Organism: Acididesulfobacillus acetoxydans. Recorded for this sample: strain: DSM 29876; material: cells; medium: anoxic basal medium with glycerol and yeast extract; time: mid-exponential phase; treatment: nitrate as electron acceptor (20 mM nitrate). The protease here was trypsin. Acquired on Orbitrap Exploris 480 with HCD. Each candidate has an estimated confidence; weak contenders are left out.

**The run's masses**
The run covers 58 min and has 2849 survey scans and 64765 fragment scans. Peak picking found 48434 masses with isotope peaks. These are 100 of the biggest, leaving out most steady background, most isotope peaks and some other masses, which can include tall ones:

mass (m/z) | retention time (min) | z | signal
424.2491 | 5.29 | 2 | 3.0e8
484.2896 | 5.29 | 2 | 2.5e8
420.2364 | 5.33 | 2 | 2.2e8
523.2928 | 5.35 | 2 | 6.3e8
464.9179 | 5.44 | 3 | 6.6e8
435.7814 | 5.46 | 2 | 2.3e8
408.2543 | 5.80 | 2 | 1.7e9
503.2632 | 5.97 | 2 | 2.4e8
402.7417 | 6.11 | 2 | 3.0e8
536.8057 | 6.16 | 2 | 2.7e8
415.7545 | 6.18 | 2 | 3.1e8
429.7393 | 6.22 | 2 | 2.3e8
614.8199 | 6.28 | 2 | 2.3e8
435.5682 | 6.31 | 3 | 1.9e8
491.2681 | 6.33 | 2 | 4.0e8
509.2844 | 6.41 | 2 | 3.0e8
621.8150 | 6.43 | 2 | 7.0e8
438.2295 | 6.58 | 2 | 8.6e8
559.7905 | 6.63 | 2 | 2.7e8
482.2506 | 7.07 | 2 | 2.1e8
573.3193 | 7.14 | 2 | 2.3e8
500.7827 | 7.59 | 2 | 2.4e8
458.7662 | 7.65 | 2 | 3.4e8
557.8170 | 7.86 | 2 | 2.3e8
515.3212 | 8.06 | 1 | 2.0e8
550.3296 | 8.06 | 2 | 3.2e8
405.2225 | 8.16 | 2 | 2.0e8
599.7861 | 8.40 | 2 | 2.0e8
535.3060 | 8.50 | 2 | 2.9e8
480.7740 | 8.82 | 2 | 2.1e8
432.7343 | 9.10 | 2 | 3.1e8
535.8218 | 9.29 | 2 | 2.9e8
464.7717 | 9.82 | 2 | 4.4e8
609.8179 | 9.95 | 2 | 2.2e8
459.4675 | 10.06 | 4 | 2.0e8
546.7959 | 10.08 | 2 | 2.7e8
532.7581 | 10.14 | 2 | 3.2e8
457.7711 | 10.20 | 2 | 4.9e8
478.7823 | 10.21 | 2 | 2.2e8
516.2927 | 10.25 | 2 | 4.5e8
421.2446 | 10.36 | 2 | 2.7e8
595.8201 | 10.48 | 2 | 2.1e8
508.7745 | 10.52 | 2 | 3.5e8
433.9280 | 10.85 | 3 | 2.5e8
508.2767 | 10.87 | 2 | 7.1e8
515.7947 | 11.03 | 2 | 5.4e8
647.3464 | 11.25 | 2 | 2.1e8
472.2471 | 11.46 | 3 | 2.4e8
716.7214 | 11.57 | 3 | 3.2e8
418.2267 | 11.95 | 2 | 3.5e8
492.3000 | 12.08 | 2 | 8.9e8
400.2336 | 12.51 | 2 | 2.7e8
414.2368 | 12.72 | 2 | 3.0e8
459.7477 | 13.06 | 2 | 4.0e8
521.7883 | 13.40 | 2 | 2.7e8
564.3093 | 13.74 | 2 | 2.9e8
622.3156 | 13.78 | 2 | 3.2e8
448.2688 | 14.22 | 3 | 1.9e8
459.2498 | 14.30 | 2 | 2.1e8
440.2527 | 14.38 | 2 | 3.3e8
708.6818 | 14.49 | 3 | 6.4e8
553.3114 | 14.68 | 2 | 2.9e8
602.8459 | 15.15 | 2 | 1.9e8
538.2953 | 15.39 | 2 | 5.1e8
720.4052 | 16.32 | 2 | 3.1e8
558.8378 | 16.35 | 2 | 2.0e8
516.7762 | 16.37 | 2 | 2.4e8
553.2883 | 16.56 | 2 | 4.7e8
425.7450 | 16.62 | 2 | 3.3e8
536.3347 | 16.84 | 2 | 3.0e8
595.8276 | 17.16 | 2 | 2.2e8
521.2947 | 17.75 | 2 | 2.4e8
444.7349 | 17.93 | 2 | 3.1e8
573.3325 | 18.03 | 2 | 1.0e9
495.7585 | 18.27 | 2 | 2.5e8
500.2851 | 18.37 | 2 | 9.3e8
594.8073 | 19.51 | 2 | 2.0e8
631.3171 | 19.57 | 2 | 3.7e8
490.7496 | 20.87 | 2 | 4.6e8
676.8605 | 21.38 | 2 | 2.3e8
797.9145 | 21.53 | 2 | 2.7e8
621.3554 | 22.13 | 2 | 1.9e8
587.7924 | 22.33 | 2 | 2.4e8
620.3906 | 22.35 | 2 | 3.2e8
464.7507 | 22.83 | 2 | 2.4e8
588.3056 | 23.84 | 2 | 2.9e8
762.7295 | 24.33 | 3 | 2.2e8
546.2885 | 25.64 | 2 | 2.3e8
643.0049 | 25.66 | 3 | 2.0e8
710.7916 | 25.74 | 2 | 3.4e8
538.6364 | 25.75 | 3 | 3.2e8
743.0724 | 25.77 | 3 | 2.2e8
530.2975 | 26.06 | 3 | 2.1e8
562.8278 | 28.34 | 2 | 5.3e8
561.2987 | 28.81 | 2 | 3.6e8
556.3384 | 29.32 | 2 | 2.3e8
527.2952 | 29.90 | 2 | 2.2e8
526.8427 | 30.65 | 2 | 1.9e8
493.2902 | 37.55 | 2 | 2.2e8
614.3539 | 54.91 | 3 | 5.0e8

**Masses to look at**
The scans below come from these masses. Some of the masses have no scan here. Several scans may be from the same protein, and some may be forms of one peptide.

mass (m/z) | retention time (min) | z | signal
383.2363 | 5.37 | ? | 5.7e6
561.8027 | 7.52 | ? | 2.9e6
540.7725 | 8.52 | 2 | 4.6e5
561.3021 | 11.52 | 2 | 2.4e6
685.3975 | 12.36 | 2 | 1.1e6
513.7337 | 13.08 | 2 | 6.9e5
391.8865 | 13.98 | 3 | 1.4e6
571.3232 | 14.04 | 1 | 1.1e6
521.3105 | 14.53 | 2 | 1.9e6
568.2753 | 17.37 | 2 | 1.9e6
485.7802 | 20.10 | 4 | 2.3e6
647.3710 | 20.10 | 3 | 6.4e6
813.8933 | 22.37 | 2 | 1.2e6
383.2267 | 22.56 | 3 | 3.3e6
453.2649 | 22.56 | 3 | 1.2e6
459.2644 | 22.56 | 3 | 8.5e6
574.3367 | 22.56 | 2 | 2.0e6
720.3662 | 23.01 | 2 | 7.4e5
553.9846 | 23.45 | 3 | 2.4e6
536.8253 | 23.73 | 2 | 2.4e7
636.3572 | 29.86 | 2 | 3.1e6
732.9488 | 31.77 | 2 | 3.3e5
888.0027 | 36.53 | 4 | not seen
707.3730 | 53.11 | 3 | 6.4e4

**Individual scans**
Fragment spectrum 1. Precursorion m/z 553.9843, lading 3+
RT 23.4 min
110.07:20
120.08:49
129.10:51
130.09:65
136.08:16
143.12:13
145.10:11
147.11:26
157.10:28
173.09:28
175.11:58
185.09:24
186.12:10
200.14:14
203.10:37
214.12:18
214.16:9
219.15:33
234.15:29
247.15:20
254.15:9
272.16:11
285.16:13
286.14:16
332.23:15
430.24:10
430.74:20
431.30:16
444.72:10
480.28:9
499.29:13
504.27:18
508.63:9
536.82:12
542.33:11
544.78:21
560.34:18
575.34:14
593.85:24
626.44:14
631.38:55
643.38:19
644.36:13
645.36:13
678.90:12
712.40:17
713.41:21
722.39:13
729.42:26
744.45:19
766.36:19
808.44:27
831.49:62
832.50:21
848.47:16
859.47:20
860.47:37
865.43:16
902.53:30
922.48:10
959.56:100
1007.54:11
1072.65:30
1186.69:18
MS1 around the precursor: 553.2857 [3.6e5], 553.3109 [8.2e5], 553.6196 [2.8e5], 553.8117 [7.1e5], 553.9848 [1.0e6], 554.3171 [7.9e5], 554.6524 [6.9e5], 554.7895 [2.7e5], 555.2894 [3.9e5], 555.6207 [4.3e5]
Hits:
* TTTAVNLGASLAEVGKK (99%)
Peaks accounted for: 129.10 = y1-H2O | 130.09 = y1-NH3 | 145.10 = internal TA-CO | 147.11 = y1 | 157.10 = internal VG | 173.09 = internal TA | 175.11 = a2 | 185.09 = b2-H2O | 186.12 = internal GK | 203.10 = b2 | 214.12 = internal VN | 272.16 = y5-NH3 2+ | 285.16 = internal AVN | 286.14 = b3-H2O | 332.23 = y3 | 431.30 = y4 | 480.28 = y10 2+ | 536.82 = y11 2+ | 542.33 = y5-H2O | 560.34 = y5 | 593.85 = y12 2+ | 631.38 = y6 | 643.38 = y13 2+ | 678.90 = y14 2+ | 729.42 = y15 2+ | 831.49 = y8 | 902.53 = y9 | 959.56 = y10 | 1072.65 = y11 | 1186.69 = y12
Probably mixed in: VFFHLVESK, charge 2, m/z 553.31; its peaks: 234.15 = y2 | 247.15 = b2 | 575.34 = y5 | 644.36 = b5 | 712.40 = y6 | 859.47 = y7

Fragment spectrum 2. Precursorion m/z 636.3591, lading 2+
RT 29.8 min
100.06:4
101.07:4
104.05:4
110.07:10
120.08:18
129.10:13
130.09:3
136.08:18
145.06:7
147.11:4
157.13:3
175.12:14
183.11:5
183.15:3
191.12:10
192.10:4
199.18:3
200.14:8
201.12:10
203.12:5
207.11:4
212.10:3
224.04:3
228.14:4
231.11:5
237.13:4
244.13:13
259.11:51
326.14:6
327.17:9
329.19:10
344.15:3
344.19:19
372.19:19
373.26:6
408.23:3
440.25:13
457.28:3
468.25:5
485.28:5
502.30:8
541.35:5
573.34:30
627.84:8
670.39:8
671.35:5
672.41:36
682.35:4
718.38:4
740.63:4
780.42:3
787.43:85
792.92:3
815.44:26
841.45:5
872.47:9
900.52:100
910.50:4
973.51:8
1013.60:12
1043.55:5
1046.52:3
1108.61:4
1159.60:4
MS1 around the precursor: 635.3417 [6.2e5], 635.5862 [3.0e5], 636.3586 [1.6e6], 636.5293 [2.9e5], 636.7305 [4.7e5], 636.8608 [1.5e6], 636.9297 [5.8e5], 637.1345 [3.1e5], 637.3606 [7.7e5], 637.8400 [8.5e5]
Hits:
* SGNILDVAEVVR (99%)
Peaks accounted for: 145.06 = b2 | 175.12 = y1 | 200.14 = internal NI-CO | 228.14 = internal NI | 231.11 = a3 | 259.11 = b3 | 344.19 = a4 | 372.19 = b4 | 373.26 = y3 | 468.25 = b5-NH3 | 485.28 = b5 | 502.30 = y4 | 573.34 = y5 | 627.84 = prec-NH3 2+ | 672.41 = y6 | 682.35 = b7-NH3 | 787.43 = y7 | 900.52 = y8 | 1013.60 = y9

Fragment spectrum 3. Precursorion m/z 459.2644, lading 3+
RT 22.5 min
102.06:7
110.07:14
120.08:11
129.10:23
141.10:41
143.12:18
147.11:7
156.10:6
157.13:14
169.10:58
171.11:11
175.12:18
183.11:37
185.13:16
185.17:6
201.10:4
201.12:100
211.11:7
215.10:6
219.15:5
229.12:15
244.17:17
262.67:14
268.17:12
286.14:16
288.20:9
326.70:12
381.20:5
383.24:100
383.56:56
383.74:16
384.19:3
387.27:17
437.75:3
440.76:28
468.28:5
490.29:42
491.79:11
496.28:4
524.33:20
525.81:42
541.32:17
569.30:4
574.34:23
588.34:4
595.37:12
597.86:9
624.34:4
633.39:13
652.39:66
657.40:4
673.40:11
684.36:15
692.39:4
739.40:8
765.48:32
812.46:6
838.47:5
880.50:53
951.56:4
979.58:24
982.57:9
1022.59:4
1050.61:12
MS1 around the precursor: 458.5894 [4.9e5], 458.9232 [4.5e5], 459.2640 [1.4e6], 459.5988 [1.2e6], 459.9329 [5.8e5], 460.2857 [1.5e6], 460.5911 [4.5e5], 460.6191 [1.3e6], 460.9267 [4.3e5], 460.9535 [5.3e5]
Hits:
* EVPAVDLGAHVIR (99%)
Peaks accounted for: 102.06 = a1 | 110.07 = immonium H | 141.10 = internal PA-CO | 143.12 = internal AV-CO | 169.10 = internal PA | 171.11 = internal AV | 175.12 = y1 | 201.12 = a2 | 211.11 = b2-H2O | 215.10 = internal VD | 229.12 = b2 | 262.67 = y4 2+ | 268.17 = internal VPA | 286.14 = internal AVD | 288.20 = y2 | 326.70 = y6 2+ | 387.27 = y3 | 440.76 = y8 2+ | 468.28 = a5 | 490.29 = y9 2+ | 496.28 = b5 | 524.33 = y4 | 525.81 = y10 2+ | 574.34 = y11 2+ | 595.37 = y5 | 652.39 = y6 | 765.48 = y7 | 880.50 = y8 | 979.58 = y9 | 1050.61 = y10

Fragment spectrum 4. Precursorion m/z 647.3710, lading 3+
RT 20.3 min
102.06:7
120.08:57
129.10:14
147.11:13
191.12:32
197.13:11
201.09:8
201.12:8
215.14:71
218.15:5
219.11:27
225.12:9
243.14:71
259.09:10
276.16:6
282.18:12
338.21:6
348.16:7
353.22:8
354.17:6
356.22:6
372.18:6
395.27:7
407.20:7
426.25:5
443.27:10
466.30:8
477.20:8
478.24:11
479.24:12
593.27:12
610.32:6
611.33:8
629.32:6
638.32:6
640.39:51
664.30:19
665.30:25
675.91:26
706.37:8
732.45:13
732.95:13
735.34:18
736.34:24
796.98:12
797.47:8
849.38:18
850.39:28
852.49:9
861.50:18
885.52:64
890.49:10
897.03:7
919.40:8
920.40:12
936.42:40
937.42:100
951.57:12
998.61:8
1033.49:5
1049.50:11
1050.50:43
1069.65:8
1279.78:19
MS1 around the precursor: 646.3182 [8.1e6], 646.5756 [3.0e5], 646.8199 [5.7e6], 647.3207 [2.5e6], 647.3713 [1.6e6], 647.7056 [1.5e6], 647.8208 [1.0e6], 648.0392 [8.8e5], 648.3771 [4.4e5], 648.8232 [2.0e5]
Hits:
* FAEEIAPLAIPQKKGEAK (99%)
Peaks accounted for: 102.06 = immonium E | 120.08 = immonium F | 129.10 = y1-H2O | 147.11 = y1 | 191.12 = a2 | 201.12 = y2-NH3 | 218.15 = y2 | 219.11 = b2 | 282.18 = internal IAP | 348.16 = b3 | 353.22 = internal APLA | 354.17 = internal EEI-H2O | 372.18 = internal EEI | 395.27 = internal IAPL | 443.27 = y8 2+ | 477.20 = b4 | 640.39 = y12 2+ | 675.91 = y13 2+ | 732.45 = y14 2+ | 732.95 = y14 2+ iso1 | 796.98 = y15 2+ | 797.47 = b15 2+ | 852.49 = y16-H2O 2+ | 861.50 = y16 2+ | 885.52 = y8 | 897.03 = y17 2+ | 998.61 = y9 | 1069.65 = y10 | 1279.78 = y12
Probably mixed in: ELISNAADAMEK, charge 2, m/z 646.32; its peaks: 243.14 = b2 | 276.16 = y2 | 356.22 = b3 | 407.20 = y3 | 478.24 = y4 | 593.27 = y5 | 664.30 = y6 | 735.34 = y7 | 849.38 = y8 | 936.42 = y9 | 1049.50 = y10

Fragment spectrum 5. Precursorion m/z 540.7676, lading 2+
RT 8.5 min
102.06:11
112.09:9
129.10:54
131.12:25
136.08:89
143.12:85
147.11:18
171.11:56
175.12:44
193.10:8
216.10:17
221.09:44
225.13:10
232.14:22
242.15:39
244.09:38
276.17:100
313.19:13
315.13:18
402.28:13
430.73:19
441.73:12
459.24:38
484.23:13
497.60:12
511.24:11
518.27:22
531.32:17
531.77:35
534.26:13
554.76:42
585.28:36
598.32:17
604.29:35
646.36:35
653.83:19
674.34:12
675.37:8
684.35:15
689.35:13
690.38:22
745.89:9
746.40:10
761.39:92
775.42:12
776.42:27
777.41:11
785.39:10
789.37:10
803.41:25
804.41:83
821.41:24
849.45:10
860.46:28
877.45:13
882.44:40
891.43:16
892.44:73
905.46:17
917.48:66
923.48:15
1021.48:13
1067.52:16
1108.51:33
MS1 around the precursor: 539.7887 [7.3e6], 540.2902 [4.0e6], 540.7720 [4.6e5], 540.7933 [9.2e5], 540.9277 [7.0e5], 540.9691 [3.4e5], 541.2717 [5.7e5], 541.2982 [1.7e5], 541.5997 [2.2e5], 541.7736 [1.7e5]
Hits:
* YGVDDEVRK (90%)
Peaks accounted for: 102.06 = immonium E | 112.09 = immonium R-NH3 | 129.10 = y1-H2O | 136.08 = immonium Y | 147.11 = y1 | 193.10 = a2 | 221.09 = b2 | 402.28 = y3 | 430.73 = y7 2+ | 459.24 = y8 2+ | 531.32 = y4 | 531.77 = prec-H2O 2+ | 646.36 = y5 | 761.39 = y6 | 860.46 = y7 | 917.48 = y8
Probably mixed in: LQALKGQPTVTHDGR, charge 3, m/z 540.97; its peaks: 175.12 = y1 | 232.14 = y2 | 242.15 = b2 | 313.19 = b3 | 484.23 = y4 | 585.28 = y5 | 684.35 = y6 | 785.39 = y7 | 882.44 = y8 | 1067.52 = y10

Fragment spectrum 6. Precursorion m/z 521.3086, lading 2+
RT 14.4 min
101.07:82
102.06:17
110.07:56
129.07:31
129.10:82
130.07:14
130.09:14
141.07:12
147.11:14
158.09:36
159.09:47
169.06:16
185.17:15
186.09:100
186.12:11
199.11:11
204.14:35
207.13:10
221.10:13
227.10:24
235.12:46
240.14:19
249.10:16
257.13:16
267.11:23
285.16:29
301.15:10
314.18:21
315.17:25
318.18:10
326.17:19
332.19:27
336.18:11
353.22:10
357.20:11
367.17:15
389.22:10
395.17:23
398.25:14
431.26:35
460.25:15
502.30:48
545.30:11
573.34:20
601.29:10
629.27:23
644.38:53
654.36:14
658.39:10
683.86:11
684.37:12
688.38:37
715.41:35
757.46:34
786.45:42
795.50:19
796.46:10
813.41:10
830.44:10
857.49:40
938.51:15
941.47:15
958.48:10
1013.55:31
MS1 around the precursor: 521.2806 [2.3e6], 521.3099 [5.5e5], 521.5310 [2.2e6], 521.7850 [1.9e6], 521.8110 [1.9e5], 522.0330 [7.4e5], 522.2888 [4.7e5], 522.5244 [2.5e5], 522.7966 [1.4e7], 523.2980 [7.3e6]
Hits:
* ANVIAIANQK (99%)
Peaks accounted for: 101.07 = immonium Q | 129.10 = y1-H2O | 130.09 = y1-NH3 | 147.11 = y1 | 158.09 = a2 | 169.06 = b2-NH3 | 186.09 = b2 | 285.16 = b3 | 389.22 = y3 | 460.25 = y4 | 573.34 = y5 | 644.38 = y6 | 757.46 = y7
Probably mixed in: GAEHPHLAQKPEVWAVQGK, charge 4, m/z 521.28; its peaks: 129.07 = b2 | 204.14 = y2 | 332.19 = y3 | 395.17 = b4 | 431.26 = y4 | 502.30 = y5 | 688.38 = y6 | 1013.55 = y9

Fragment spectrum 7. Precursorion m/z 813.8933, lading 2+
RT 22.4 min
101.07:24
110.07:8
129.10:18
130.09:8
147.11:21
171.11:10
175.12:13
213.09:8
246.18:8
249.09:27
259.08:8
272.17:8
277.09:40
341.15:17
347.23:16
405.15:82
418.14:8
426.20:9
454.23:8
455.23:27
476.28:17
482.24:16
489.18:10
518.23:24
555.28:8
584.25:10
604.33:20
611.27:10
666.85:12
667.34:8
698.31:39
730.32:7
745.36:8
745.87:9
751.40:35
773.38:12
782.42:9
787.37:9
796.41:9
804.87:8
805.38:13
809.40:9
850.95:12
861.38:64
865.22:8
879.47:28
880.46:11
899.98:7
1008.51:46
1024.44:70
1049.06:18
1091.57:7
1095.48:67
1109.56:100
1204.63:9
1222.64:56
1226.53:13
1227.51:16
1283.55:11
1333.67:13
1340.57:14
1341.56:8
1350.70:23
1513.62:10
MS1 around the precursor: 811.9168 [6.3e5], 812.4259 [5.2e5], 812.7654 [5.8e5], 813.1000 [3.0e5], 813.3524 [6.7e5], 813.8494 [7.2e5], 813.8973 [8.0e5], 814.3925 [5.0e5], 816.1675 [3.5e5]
Hits:
* M[+15.9949]EQLTEQFQETVK (99%)
Peaks accounted for: 101.07 = immonium Q | 129.10 = y1-H2O | 130.09 = y1-NH3 | 147.11 = y1 | 213.09 = b2-CH4SO | 246.18 = y2 | 249.09 = a2 | 259.08 = b2-H2O | 277.09 = b2 | 341.15 = b3-CH4SO | 347.23 = y3 | 405.15 = b3 | 476.28 = y4 | 518.23 = b4 | 555.28 = y9 2+ | 604.33 = y5 | 666.85 = y11-H2O 2+ | 667.34 = y11-NH3 2+ | 730.32 = b6-H2O | 751.40 = y6 | 805.38 = prec-NH3 2+ | 879.47 = y7 | 1008.51 = y8 | 1109.56 = y9 | 1204.63 = y10-H2O | 1222.64 = y10 | 1333.67 = y11-NH3 | 1350.70 = y11
Probably mixed in: LGDGGMAYYSESGYR, charge 2, m/z 813.35; its peaks: 171.11 = b2 | 175.12 = y1 | 482.24 = y4 | 698.31 = y6 | 861.38 = y7 | 1024.44 = y8 | 1095.48 = y9 | 1226.53 = y10 | 1283.55 = y11 | 1340.57 = y12

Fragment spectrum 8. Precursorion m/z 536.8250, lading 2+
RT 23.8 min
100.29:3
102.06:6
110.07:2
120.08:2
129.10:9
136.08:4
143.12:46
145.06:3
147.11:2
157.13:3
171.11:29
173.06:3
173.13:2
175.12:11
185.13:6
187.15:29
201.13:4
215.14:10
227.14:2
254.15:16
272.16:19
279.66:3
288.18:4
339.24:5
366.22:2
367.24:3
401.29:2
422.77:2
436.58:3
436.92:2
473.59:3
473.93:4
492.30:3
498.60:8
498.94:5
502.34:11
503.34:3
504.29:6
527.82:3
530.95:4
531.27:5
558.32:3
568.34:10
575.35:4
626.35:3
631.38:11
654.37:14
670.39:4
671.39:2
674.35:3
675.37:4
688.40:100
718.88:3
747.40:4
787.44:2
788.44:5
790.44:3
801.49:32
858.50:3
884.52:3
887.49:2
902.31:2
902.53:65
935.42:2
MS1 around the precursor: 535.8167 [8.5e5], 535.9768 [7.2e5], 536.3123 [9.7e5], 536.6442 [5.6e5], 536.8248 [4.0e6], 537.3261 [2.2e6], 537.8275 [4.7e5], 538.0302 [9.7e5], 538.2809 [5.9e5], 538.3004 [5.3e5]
Hits:
* AVTLGETIIR (99%)
Peaks accounted for: 102.06 = immonium E | 143.12 = a2 | 171.11 = b2 | 173.13 = internal VT-CO | 175.12 = y1 | 187.15 = internal TL-CO | 201.13 = internal VT | 215.14 = internal TL | 254.15 = b3-H2O | 272.16 = b3 | 367.24 = b4-H2O | 401.29 = y3 | 492.30 = y9-H2O 2+ | 502.34 = y4 | 527.82 = prec-H2O 2+ | 631.38 = y5 | 670.39 = y6-H2O | 688.40 = y6 | 801.49 = y7 | 884.52 = y8-H2O | 902.53 = y8

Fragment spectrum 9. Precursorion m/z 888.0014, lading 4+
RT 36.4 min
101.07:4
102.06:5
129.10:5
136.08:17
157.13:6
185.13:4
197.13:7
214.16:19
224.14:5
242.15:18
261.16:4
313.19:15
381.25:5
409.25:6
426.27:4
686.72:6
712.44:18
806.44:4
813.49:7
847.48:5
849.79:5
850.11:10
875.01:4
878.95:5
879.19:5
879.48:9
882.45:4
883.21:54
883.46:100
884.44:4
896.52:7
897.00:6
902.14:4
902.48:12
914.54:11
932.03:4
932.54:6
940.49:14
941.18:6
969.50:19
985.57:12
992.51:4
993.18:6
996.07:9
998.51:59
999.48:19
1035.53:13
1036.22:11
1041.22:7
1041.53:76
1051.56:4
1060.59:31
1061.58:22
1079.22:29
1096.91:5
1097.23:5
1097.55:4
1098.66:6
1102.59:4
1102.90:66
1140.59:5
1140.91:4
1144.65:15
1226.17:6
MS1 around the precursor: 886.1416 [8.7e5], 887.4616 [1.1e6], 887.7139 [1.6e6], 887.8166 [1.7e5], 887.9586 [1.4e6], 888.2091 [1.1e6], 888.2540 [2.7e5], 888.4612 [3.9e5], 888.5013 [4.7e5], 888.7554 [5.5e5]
Hits:
* ATALGNKPLAYILGHATVAQEPAYIATTPGLAINK (90%)
Peaks accounted for: 101.07 = immonium Q | 102.06 = immonium E | 129.10 = y1-H2O | 136.08 = immonium Y | 261.16 = y2 | 712.44 = y7 | 813.49 = y8 | 879.48 = y17 2+ | 896.52 = b18 2+ | 914.54 = y9 | 985.57 = y10 | 996.07 = b20 2+ | 1060.59 = b21 2+ | 1098.66 = y11 | 1226.17 = b24 2+

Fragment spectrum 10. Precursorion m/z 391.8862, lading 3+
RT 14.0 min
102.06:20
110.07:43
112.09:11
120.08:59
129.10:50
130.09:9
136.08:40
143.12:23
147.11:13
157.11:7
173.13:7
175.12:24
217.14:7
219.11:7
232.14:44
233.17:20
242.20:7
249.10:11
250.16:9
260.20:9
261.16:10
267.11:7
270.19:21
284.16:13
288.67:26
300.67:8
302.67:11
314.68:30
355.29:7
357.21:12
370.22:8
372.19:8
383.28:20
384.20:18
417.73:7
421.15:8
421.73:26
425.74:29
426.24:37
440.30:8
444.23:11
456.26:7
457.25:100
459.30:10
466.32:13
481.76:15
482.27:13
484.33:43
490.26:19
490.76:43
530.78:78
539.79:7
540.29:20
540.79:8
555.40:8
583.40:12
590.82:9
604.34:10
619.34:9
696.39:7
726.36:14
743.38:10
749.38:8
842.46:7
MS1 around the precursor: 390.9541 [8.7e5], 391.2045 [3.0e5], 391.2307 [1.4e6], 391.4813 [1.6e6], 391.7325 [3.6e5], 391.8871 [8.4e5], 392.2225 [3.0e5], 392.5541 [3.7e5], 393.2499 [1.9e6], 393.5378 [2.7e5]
Hits:
* IFAVDEAPRR (99%)
Peaks accounted for: 102.06 = immonium E | 112.09 = immonium R-NH3 | 120.08 = immonium F | 157.11 = y1-H2O | 175.12 = y1 | 233.17 = a2 | 250.16 = y4 2+ | 261.16 = b2 | 314.68 = y5 2+ | 372.19 = y6 2+ | 421.73 = y7 2+ | 457.25 = y8 2+ | 530.78 = y9 2+ | 726.36 = y6-NH3 | 743.38 = y6 | 842.46 = y7

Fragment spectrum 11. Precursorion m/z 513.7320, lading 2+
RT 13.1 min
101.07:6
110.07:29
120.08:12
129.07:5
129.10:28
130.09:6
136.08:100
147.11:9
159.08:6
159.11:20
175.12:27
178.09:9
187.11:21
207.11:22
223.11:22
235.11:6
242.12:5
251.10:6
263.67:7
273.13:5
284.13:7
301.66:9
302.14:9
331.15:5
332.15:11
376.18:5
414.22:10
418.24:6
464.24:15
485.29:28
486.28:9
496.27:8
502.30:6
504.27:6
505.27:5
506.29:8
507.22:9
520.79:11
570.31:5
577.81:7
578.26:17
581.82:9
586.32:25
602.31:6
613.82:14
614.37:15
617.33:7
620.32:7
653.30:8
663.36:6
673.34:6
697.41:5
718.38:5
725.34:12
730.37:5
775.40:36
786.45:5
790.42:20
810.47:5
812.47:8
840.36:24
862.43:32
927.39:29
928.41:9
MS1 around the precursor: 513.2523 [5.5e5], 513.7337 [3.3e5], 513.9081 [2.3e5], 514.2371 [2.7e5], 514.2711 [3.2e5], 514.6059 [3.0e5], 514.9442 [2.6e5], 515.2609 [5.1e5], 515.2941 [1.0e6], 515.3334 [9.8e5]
Hits:
* VSDFAMNDK (99%)
Peaks accounted for: 120.08 = immonium F | 129.10 = y1-H2O | 130.09 = y1-NH3 | 147.11 = y1 | 159.11 = a2 | 187.11 = b2 | 284.13 = b3-H2O | 302.14 = b3 | 376.18 = y3 | 507.22 = y4 | 578.26 = y5 | 725.34 = y6 | 840.36 = y7 | 927.39 = y8

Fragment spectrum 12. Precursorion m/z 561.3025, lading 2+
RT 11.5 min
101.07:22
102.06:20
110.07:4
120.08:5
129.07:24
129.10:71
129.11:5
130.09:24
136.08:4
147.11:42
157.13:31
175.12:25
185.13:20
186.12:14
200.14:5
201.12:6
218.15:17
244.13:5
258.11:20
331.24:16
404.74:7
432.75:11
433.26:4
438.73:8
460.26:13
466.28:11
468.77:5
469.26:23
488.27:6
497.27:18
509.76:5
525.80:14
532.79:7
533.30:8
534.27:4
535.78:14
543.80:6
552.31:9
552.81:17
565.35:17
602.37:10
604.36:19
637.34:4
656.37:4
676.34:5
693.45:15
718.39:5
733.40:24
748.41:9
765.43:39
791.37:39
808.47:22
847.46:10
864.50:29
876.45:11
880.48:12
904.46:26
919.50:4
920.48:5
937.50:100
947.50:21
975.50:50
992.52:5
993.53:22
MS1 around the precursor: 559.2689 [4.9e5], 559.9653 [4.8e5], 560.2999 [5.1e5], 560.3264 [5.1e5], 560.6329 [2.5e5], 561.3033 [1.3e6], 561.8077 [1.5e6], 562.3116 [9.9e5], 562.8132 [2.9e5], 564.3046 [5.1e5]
Hits:
* GAEVYRDLAK (99%)
Peaks accounted for: 101.07 = a2 | 102.06 = immonium E | 129.07 = b2 | 129.10 = y1-H2O | 129.11 = immonium R | 130.09 = y1-NH3 | 136.08 = immonium Y | 147.11 = y1 | 157.13 = internal LA-CO | 185.13 = internal LA | 200.14 = y2-H2O | 201.12 = y2-NH3 | 218.15 = y2 | 258.11 = b3 | 331.24 = y3 | 432.75 = y7 2+ | 488.27 = y8-H2O 2+ | 497.27 = y8 2+ | 532.79 = y9 2+ | 533.30 = y9 2+ iso1 | 534.27 = internal VYRD | 602.37 = y5 | 676.34 = b6 | 748.41 = y6-NH3 | 765.43 = y6 | 791.37 = b7 | 864.50 = y7 | 904.46 = b8 | 947.50 = a9 | 975.50 = b9 | 993.53 = y8

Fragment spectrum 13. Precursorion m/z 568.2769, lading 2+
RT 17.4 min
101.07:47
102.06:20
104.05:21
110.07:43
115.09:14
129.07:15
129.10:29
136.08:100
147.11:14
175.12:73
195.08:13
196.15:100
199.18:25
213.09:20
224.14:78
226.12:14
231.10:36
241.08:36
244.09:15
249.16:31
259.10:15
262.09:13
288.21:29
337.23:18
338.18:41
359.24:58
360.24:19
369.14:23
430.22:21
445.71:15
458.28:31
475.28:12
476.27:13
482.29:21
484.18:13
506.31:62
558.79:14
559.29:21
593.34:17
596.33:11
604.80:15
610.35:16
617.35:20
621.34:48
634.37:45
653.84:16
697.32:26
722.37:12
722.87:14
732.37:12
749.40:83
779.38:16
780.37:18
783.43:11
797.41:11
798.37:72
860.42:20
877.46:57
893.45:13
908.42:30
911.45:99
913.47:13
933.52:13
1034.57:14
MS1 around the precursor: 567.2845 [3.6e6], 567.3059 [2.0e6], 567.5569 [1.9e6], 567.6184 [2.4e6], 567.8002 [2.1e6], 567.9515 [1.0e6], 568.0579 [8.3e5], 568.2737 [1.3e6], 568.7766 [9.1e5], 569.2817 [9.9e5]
Hits:
* EEQDQFALR (99%)
Peaks accounted for: 101.07 = immonium Q | 102.06 = a1 | 175.12 = y1 | 231.10 = a2 | 241.08 = b2-H2O | 259.10 = b2 | 288.21 = y2 | 359.24 = y3 | 369.14 = b3-H2O | 484.18 = b4-H2O | 506.31 = y4 | 617.35 = y5-NH3 | 634.37 = y5 | 732.37 = y6-NH3 | 749.40 = y6 | 860.42 = y7-NH3 | 877.46 = y7

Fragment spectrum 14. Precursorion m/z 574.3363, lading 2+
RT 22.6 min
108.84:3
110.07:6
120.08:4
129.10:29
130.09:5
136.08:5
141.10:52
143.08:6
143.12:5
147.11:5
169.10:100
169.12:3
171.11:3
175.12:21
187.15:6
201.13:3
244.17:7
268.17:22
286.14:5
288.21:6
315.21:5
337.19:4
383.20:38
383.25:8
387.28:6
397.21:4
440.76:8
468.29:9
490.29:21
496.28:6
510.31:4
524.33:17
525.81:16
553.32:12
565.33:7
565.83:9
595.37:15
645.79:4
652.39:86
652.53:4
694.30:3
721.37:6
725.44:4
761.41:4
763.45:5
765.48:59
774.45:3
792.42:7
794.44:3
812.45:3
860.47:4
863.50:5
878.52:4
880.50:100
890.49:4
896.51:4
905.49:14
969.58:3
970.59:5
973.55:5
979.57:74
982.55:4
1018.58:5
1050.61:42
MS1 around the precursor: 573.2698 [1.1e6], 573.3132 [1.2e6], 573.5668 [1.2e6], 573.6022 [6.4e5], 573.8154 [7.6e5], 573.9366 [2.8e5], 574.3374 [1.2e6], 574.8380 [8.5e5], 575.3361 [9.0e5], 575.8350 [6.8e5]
Against scan 3, this peptide measures about 228.11 Da lighter. The two peak together, so the shorter may have broken off the longer in the ion source. Recurring here: that scan's y6, y7, y8, y8 2+, y9, y9 2+, y10 and y10 2+. Moved by the same mass: that scan's b5 to 268.17 (b3 here).
Hits:
* PAVDLGAHVIR (99%)
Peaks accounted for: 110.07 = immonium H | 141.10 = a2 | 143.12 = internal AV-CO | 169.10 = b2 | 171.11 = internal AV | 175.12 = y1 | 268.17 = b3 | 288.21 = y2 | 383.20 = b4 | 383.25 = y7 2+ | 387.28 = y3 | 440.76 = y8 2+ | 468.29 = a5 | 490.29 = y9 2+ | 496.28 = b5 | 524.33 = y4 | 525.81 = y10 2+ | 565.33 = prec-H2O 2+ | 595.37 = y5 | 652.39 = y6 | 765.48 = y7 | 860.47 = b9 | 880.50 = y8 | 973.55 = b10 | 979.57 = y9 | 1050.61 = y10

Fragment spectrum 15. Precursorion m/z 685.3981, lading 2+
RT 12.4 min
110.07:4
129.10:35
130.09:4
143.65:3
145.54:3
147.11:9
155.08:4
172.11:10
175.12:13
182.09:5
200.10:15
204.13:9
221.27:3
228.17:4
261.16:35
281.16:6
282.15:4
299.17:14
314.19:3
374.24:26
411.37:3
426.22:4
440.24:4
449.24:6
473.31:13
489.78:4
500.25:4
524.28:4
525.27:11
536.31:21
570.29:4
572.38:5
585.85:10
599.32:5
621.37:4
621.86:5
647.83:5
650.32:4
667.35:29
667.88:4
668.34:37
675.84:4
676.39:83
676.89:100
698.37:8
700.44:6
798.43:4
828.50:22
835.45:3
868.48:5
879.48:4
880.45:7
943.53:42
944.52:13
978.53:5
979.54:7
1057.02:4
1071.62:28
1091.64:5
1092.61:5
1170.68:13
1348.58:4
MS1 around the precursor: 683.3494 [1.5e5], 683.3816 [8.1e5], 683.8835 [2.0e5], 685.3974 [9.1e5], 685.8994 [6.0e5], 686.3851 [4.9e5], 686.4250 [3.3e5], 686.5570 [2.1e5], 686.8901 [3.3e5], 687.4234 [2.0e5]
Hits:
* QAVKDGAQVVLGGK (99%)
Peaks accounted for: 129.10 = y1-H2O | 130.09 = y1-NH3 | 147.11 = y1 | 172.11 = a2 | 182.09 = b2-H2O | 200.10 = b2 | 204.13 = y2 | 228.17 = internal VK | 261.16 = y3 | 281.16 = b3-H2O | 282.15 = b3-NH3 | 299.17 = b3 | 374.24 = y4 | 440.24 = b9-H2O 2+ | 449.24 = b9 2+ | 473.31 = y5 | 489.78 = b10-H2O 2+ | 524.28 = b5-H2O | 525.27 = b5-NH3 | 536.31 = y11 2+ | 572.38 = y6 | 585.85 = y12 2+ | 599.32 = b6 | 621.37 = y13 2+ | 676.39 = prec-H2O 2+ | 676.89 = prec-NH3 2+ | 700.44 = y7 | 798.43 = b8 | 828.50 = y9 | 879.48 = b9-H2O | 880.45 = b9-NH3 | 943.53 = y10 | 978.53 = b10-H2O | 979.54 = b10-NH3 | 1071.62 = y11 | 1092.61 = b11-NH3 | 1170.68 = y12

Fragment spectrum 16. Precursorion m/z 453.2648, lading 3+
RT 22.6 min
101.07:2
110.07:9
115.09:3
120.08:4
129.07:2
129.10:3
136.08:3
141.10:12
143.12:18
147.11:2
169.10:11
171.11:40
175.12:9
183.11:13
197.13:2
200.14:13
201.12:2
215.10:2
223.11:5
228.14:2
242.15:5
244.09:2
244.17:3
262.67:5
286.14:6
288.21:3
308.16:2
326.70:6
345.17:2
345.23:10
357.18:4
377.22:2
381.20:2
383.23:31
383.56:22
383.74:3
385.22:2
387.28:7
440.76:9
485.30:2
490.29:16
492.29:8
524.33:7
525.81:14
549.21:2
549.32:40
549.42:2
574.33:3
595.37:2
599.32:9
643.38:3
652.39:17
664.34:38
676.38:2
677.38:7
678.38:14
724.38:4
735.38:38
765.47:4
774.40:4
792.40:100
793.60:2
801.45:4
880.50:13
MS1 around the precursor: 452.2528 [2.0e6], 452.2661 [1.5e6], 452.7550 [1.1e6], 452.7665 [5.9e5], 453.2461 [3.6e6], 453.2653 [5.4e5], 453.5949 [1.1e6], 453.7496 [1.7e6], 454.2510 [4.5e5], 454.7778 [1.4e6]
Hits:
* [-18.0106]-EVPAVDLGAHVIR (35%)
Peaks accounted for: 110.07 = immonium H | 175.12 = y1 | 183.11 = a2 | 242.15 = internal LGA | 262.67 = y4 2+ | 286.14 = internal AVD | 288.21 = y2 | 308.16 = b3 | 326.70 = y6 2+ | 357.18 = internal DLGA | 387.28 = y3 | 440.76 = y8 2+ | 490.29 = y9 2+ | 524.33 = y4 | 525.81 = y10 2+ | 574.33 = y11 2+ | 595.37 = y5 | 652.39 = y6 | 765.47 = y7 | 880.50 = y8

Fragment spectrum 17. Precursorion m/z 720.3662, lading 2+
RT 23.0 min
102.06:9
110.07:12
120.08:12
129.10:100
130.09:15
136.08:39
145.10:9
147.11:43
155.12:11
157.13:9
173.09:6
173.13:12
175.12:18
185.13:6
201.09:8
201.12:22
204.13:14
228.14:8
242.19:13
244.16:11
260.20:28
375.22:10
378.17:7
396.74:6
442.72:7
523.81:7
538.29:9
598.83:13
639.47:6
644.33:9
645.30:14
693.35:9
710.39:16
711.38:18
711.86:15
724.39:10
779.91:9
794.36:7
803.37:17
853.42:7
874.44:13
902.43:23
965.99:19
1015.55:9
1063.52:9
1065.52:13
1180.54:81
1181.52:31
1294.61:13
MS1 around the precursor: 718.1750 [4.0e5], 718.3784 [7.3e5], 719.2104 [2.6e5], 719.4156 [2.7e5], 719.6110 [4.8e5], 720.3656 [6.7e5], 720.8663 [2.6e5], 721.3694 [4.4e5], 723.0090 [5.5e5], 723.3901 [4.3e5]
Hits:
* RFPEDASVYDLK (99%)
Peaks accounted for: 102.06 = immonium E | 120.08 = immonium F | 129.10 = y1-H2O | 130.09 = y1-NH3 | 136.08 = immonium Y | 147.11 = y1 | 242.19 = y2-H2O | 260.20 = y2 | 375.22 = y3 | 378.17 = internal VYD | 442.72 = b8-H2O 2+ | 538.29 = y4 | 645.30 = b5 | 724.39 = y6 | 803.37 = b7 | 902.43 = b8 | 1065.52 = b9 | 1180.54 = b10

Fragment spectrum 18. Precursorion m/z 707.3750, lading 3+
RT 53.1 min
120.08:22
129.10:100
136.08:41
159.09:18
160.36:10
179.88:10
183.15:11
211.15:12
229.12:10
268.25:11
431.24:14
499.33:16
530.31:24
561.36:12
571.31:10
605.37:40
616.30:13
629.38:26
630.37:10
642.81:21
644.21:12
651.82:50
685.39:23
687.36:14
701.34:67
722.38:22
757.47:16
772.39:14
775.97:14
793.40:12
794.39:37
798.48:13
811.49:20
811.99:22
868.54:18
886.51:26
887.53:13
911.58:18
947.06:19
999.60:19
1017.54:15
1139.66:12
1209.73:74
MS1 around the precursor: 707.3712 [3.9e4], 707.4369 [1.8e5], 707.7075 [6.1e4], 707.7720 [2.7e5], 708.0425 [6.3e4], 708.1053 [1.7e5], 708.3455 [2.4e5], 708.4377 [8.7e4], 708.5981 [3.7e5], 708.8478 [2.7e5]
Hits: no confident match

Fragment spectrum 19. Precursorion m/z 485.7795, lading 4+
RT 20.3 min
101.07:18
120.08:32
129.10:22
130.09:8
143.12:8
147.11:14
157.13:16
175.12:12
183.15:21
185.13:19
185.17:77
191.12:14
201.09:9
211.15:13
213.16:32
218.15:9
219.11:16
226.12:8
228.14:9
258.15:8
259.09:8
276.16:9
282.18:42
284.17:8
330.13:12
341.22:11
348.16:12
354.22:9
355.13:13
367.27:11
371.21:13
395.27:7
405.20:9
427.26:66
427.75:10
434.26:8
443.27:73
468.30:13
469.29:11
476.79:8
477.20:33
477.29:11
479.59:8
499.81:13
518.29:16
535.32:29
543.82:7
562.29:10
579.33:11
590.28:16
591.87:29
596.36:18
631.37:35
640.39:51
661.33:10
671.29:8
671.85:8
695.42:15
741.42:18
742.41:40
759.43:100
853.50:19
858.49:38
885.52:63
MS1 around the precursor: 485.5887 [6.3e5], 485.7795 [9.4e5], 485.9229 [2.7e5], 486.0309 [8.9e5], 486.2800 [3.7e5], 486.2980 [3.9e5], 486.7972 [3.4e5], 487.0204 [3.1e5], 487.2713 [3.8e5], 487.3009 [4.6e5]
The same neutral mass as scan 4, at another charge and at about the same time. Recurring here: that scan's b2, b3, b4, y1, y2, y8, y8 2+ and y12 2+.
Hits:
* FAEEIAPLAIPQKKGEAK (99%)
Peaks accounted for: 101.07 = immonium Q | 120.08 = immonium F | 129.10 = y1-H2O | 130.09 = y1-NH3 | 147.11 = y1 | 157.13 = internal IA-CO | 183.15 = internal PL-CO | 185.13 = internal IA | 191.12 = a2 | 201.09 = internal AE | 211.15 = internal PL | 218.15 = y2 | 219.11 = b2 | 226.12 = internal PQ | 258.15 = y5-NH3 2+ | 259.09 = internal EE | 282.18 = internal IAP | 330.13 = internal AEE | 348.16 = b3 | 354.22 = internal PQK | 395.27 = internal IAPL | 427.26 = y12 3+ | 434.26 = y8-H2O 2+ | 443.27 = y8 2+ | 477.20 = b4 | 499.81 = y9 2+ | 535.32 = y10 2+ | 562.29 = a5 | 590.28 = b5 | 591.87 = y11 2+ | 640.39 = y12 2+ | 661.33 = b6 | 885.52 = y8
Probably mixed in: IVQLLEEK, charge 2, m/z 486.30; its peaks: 213.16 = b2 | 276.16 = y2 | 341.22 = b3 | 405.20 = y3 | 518.29 = y4 | 631.37 = y5 | 759.43 = y6 | 858.49 = y7

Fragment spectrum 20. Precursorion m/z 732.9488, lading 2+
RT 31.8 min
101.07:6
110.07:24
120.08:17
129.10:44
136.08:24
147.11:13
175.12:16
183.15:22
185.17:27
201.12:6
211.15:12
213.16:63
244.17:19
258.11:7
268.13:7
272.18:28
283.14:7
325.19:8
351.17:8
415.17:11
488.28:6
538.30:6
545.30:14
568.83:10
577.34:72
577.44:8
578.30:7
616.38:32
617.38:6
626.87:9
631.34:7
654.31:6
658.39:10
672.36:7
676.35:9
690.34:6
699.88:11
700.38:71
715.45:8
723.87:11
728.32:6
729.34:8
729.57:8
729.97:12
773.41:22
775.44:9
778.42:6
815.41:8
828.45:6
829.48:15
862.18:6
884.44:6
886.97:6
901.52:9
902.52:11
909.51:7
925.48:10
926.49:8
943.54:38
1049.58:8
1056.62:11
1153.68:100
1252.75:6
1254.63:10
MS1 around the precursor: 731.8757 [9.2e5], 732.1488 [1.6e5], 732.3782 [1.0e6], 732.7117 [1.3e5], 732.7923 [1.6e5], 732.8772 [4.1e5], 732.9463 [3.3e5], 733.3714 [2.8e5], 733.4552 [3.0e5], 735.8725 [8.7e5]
Hits:
* VLVPLNNVGTLGLR (99%)
Peaks accounted for: 175.12 = y1 | 183.15 = internal PL-CO | 185.17 = a2 | 211.15 = internal PL | 213.16 = b2 | 325.19 = internal PLN | 538.30 = internal PLNNV | 568.83 = y11-NH3 2+ | 577.34 = y11 2+ | 616.38 = y6 | 626.87 = y12 2+ | 715.45 = y7 | 829.48 = y8 | 926.49 = y9-NH3 | 943.54 = y9 | 1056.62 = y10 | 1153.68 = y11 | 1252.75 = y12

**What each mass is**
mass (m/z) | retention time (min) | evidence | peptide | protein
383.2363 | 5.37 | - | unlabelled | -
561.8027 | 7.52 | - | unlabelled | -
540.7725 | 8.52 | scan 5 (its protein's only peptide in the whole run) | YGVDDEVRK | Ribonuclease G (A0ABP1XDB1) (rests on one peptide)
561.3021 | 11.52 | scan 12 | GAEVYRDLAK | Sporulation initiation inhibitor protein Soj (A0A8S0WL41)
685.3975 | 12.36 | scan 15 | QAVKDGAQVVLGGK | Aldehyde dehydrogenase family (A0A8S0XWW4)
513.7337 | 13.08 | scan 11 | VSDFAMNDK | Activator of (R)-2-hydroxyglutaryl-CoA dehydratase (A0A8S0WNB9)
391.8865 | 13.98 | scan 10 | IFAVDEAPRR | Acetyl-CoA acetyltransferase (A0A8S0WEZ2)
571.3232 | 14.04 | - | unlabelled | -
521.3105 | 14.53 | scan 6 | ANVIAIANQK | Sporulation initiation inhibitor protein Soj (A0A8S0WL41)
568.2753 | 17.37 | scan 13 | EEQDQFALR | Acetyl-CoA acetyltransferase (A0A8S0WEZ2)
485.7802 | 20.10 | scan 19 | FAEEIAPLAIPQKKGEAK | Acetyl-CoA acetyltransferase (A0A8S0WEZ2)
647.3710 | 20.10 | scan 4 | FAEEIAPLAIPQKKGEAK | Acetyl-CoA acetyltransferase (A0A8S0WEZ2)
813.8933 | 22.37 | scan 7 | M[+15.9949]EQLTEQFQETVK | NTP pyrophosphohydrolase MazG, putative catalytic core (A0A8S0Y1X0)
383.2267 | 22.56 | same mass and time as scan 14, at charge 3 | PAVDLGAHVIR | Acetyl-CoA acetyltransferase (A0A8S0WEZ2)
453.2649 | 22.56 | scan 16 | [-18.0106]-EVPAVDLGAHVIR (only a guess) | Acetyl-CoA acetyltransferase (A0A8S0WEZ2), if the peptide is right
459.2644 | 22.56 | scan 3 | EVPAVDLGAHVIR | Acetyl-CoA acetyltransferase (A0A8S0WEZ2)
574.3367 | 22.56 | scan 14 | PAVDLGAHVIR | Acetyl-CoA acetyltransferase (A0A8S0WEZ2)
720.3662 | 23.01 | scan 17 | RFPEDASVYDLK | NTP pyrophosphohydrolase MazG, putative catalytic core (A0A8S0Y1X0)
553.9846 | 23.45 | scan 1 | TTTAVNLGASLAEVGKK | Sporulation initiation inhibitor protein Soj (A0A8S0WL41)
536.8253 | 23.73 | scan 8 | AVTLGETIIR | Acetyl-CoA acetyltransferase (A0A8S0WEZ2)
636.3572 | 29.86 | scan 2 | SGNILDVAEVVR | CarD-like/TRCF domain protein (A0A8S0XAL2)
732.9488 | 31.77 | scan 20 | VLVPLNNVGTLGLR | CarD-like/TRCF domain protein (A0A8S0XAL2)
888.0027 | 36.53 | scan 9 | ATALGNKPLAYILGHATVAQEPAYIATTPGLAINK | Acetyl-CoA acetyltransferase (A0A8S0WEZ2)
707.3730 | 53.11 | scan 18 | unlabelled | -

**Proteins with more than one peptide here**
- Scans 1, 6 and 12: 3 peptides of Sporulation initiation inhibitor protein Soj (DEACI_0443, A0A8S0WL41). These scans cover residues 2-11, 17-33 and 238-247 of its 253 residues.
- Scans 2 and 20: 2 peptides of CarD-like/TRCF domain protein (DEACI_0695, A0A8S0XAL2). These scans cover residues 45-58 and 97-108 of its 158 residues.
- Scans 3, 4, 8, 9, 10, 13, 14 and 19: 7 peptides of Acetyl-CoA acetyltransferase (DEACI_1115, A0A8S0WEZ2). These scans cover residues 23-35, 94-103, 173-181, 195-222 and 265-299 of its 395 residues. Scan 16 may belong here too.
- Scans 7 and 17: 2 peptides of NTP pyrophosphohydrolase MazG, putative catalytic core (DEACI_0694, A0A8S0Y1X0). These scans cover residues 1-13 and 58-69 of its 130 residues.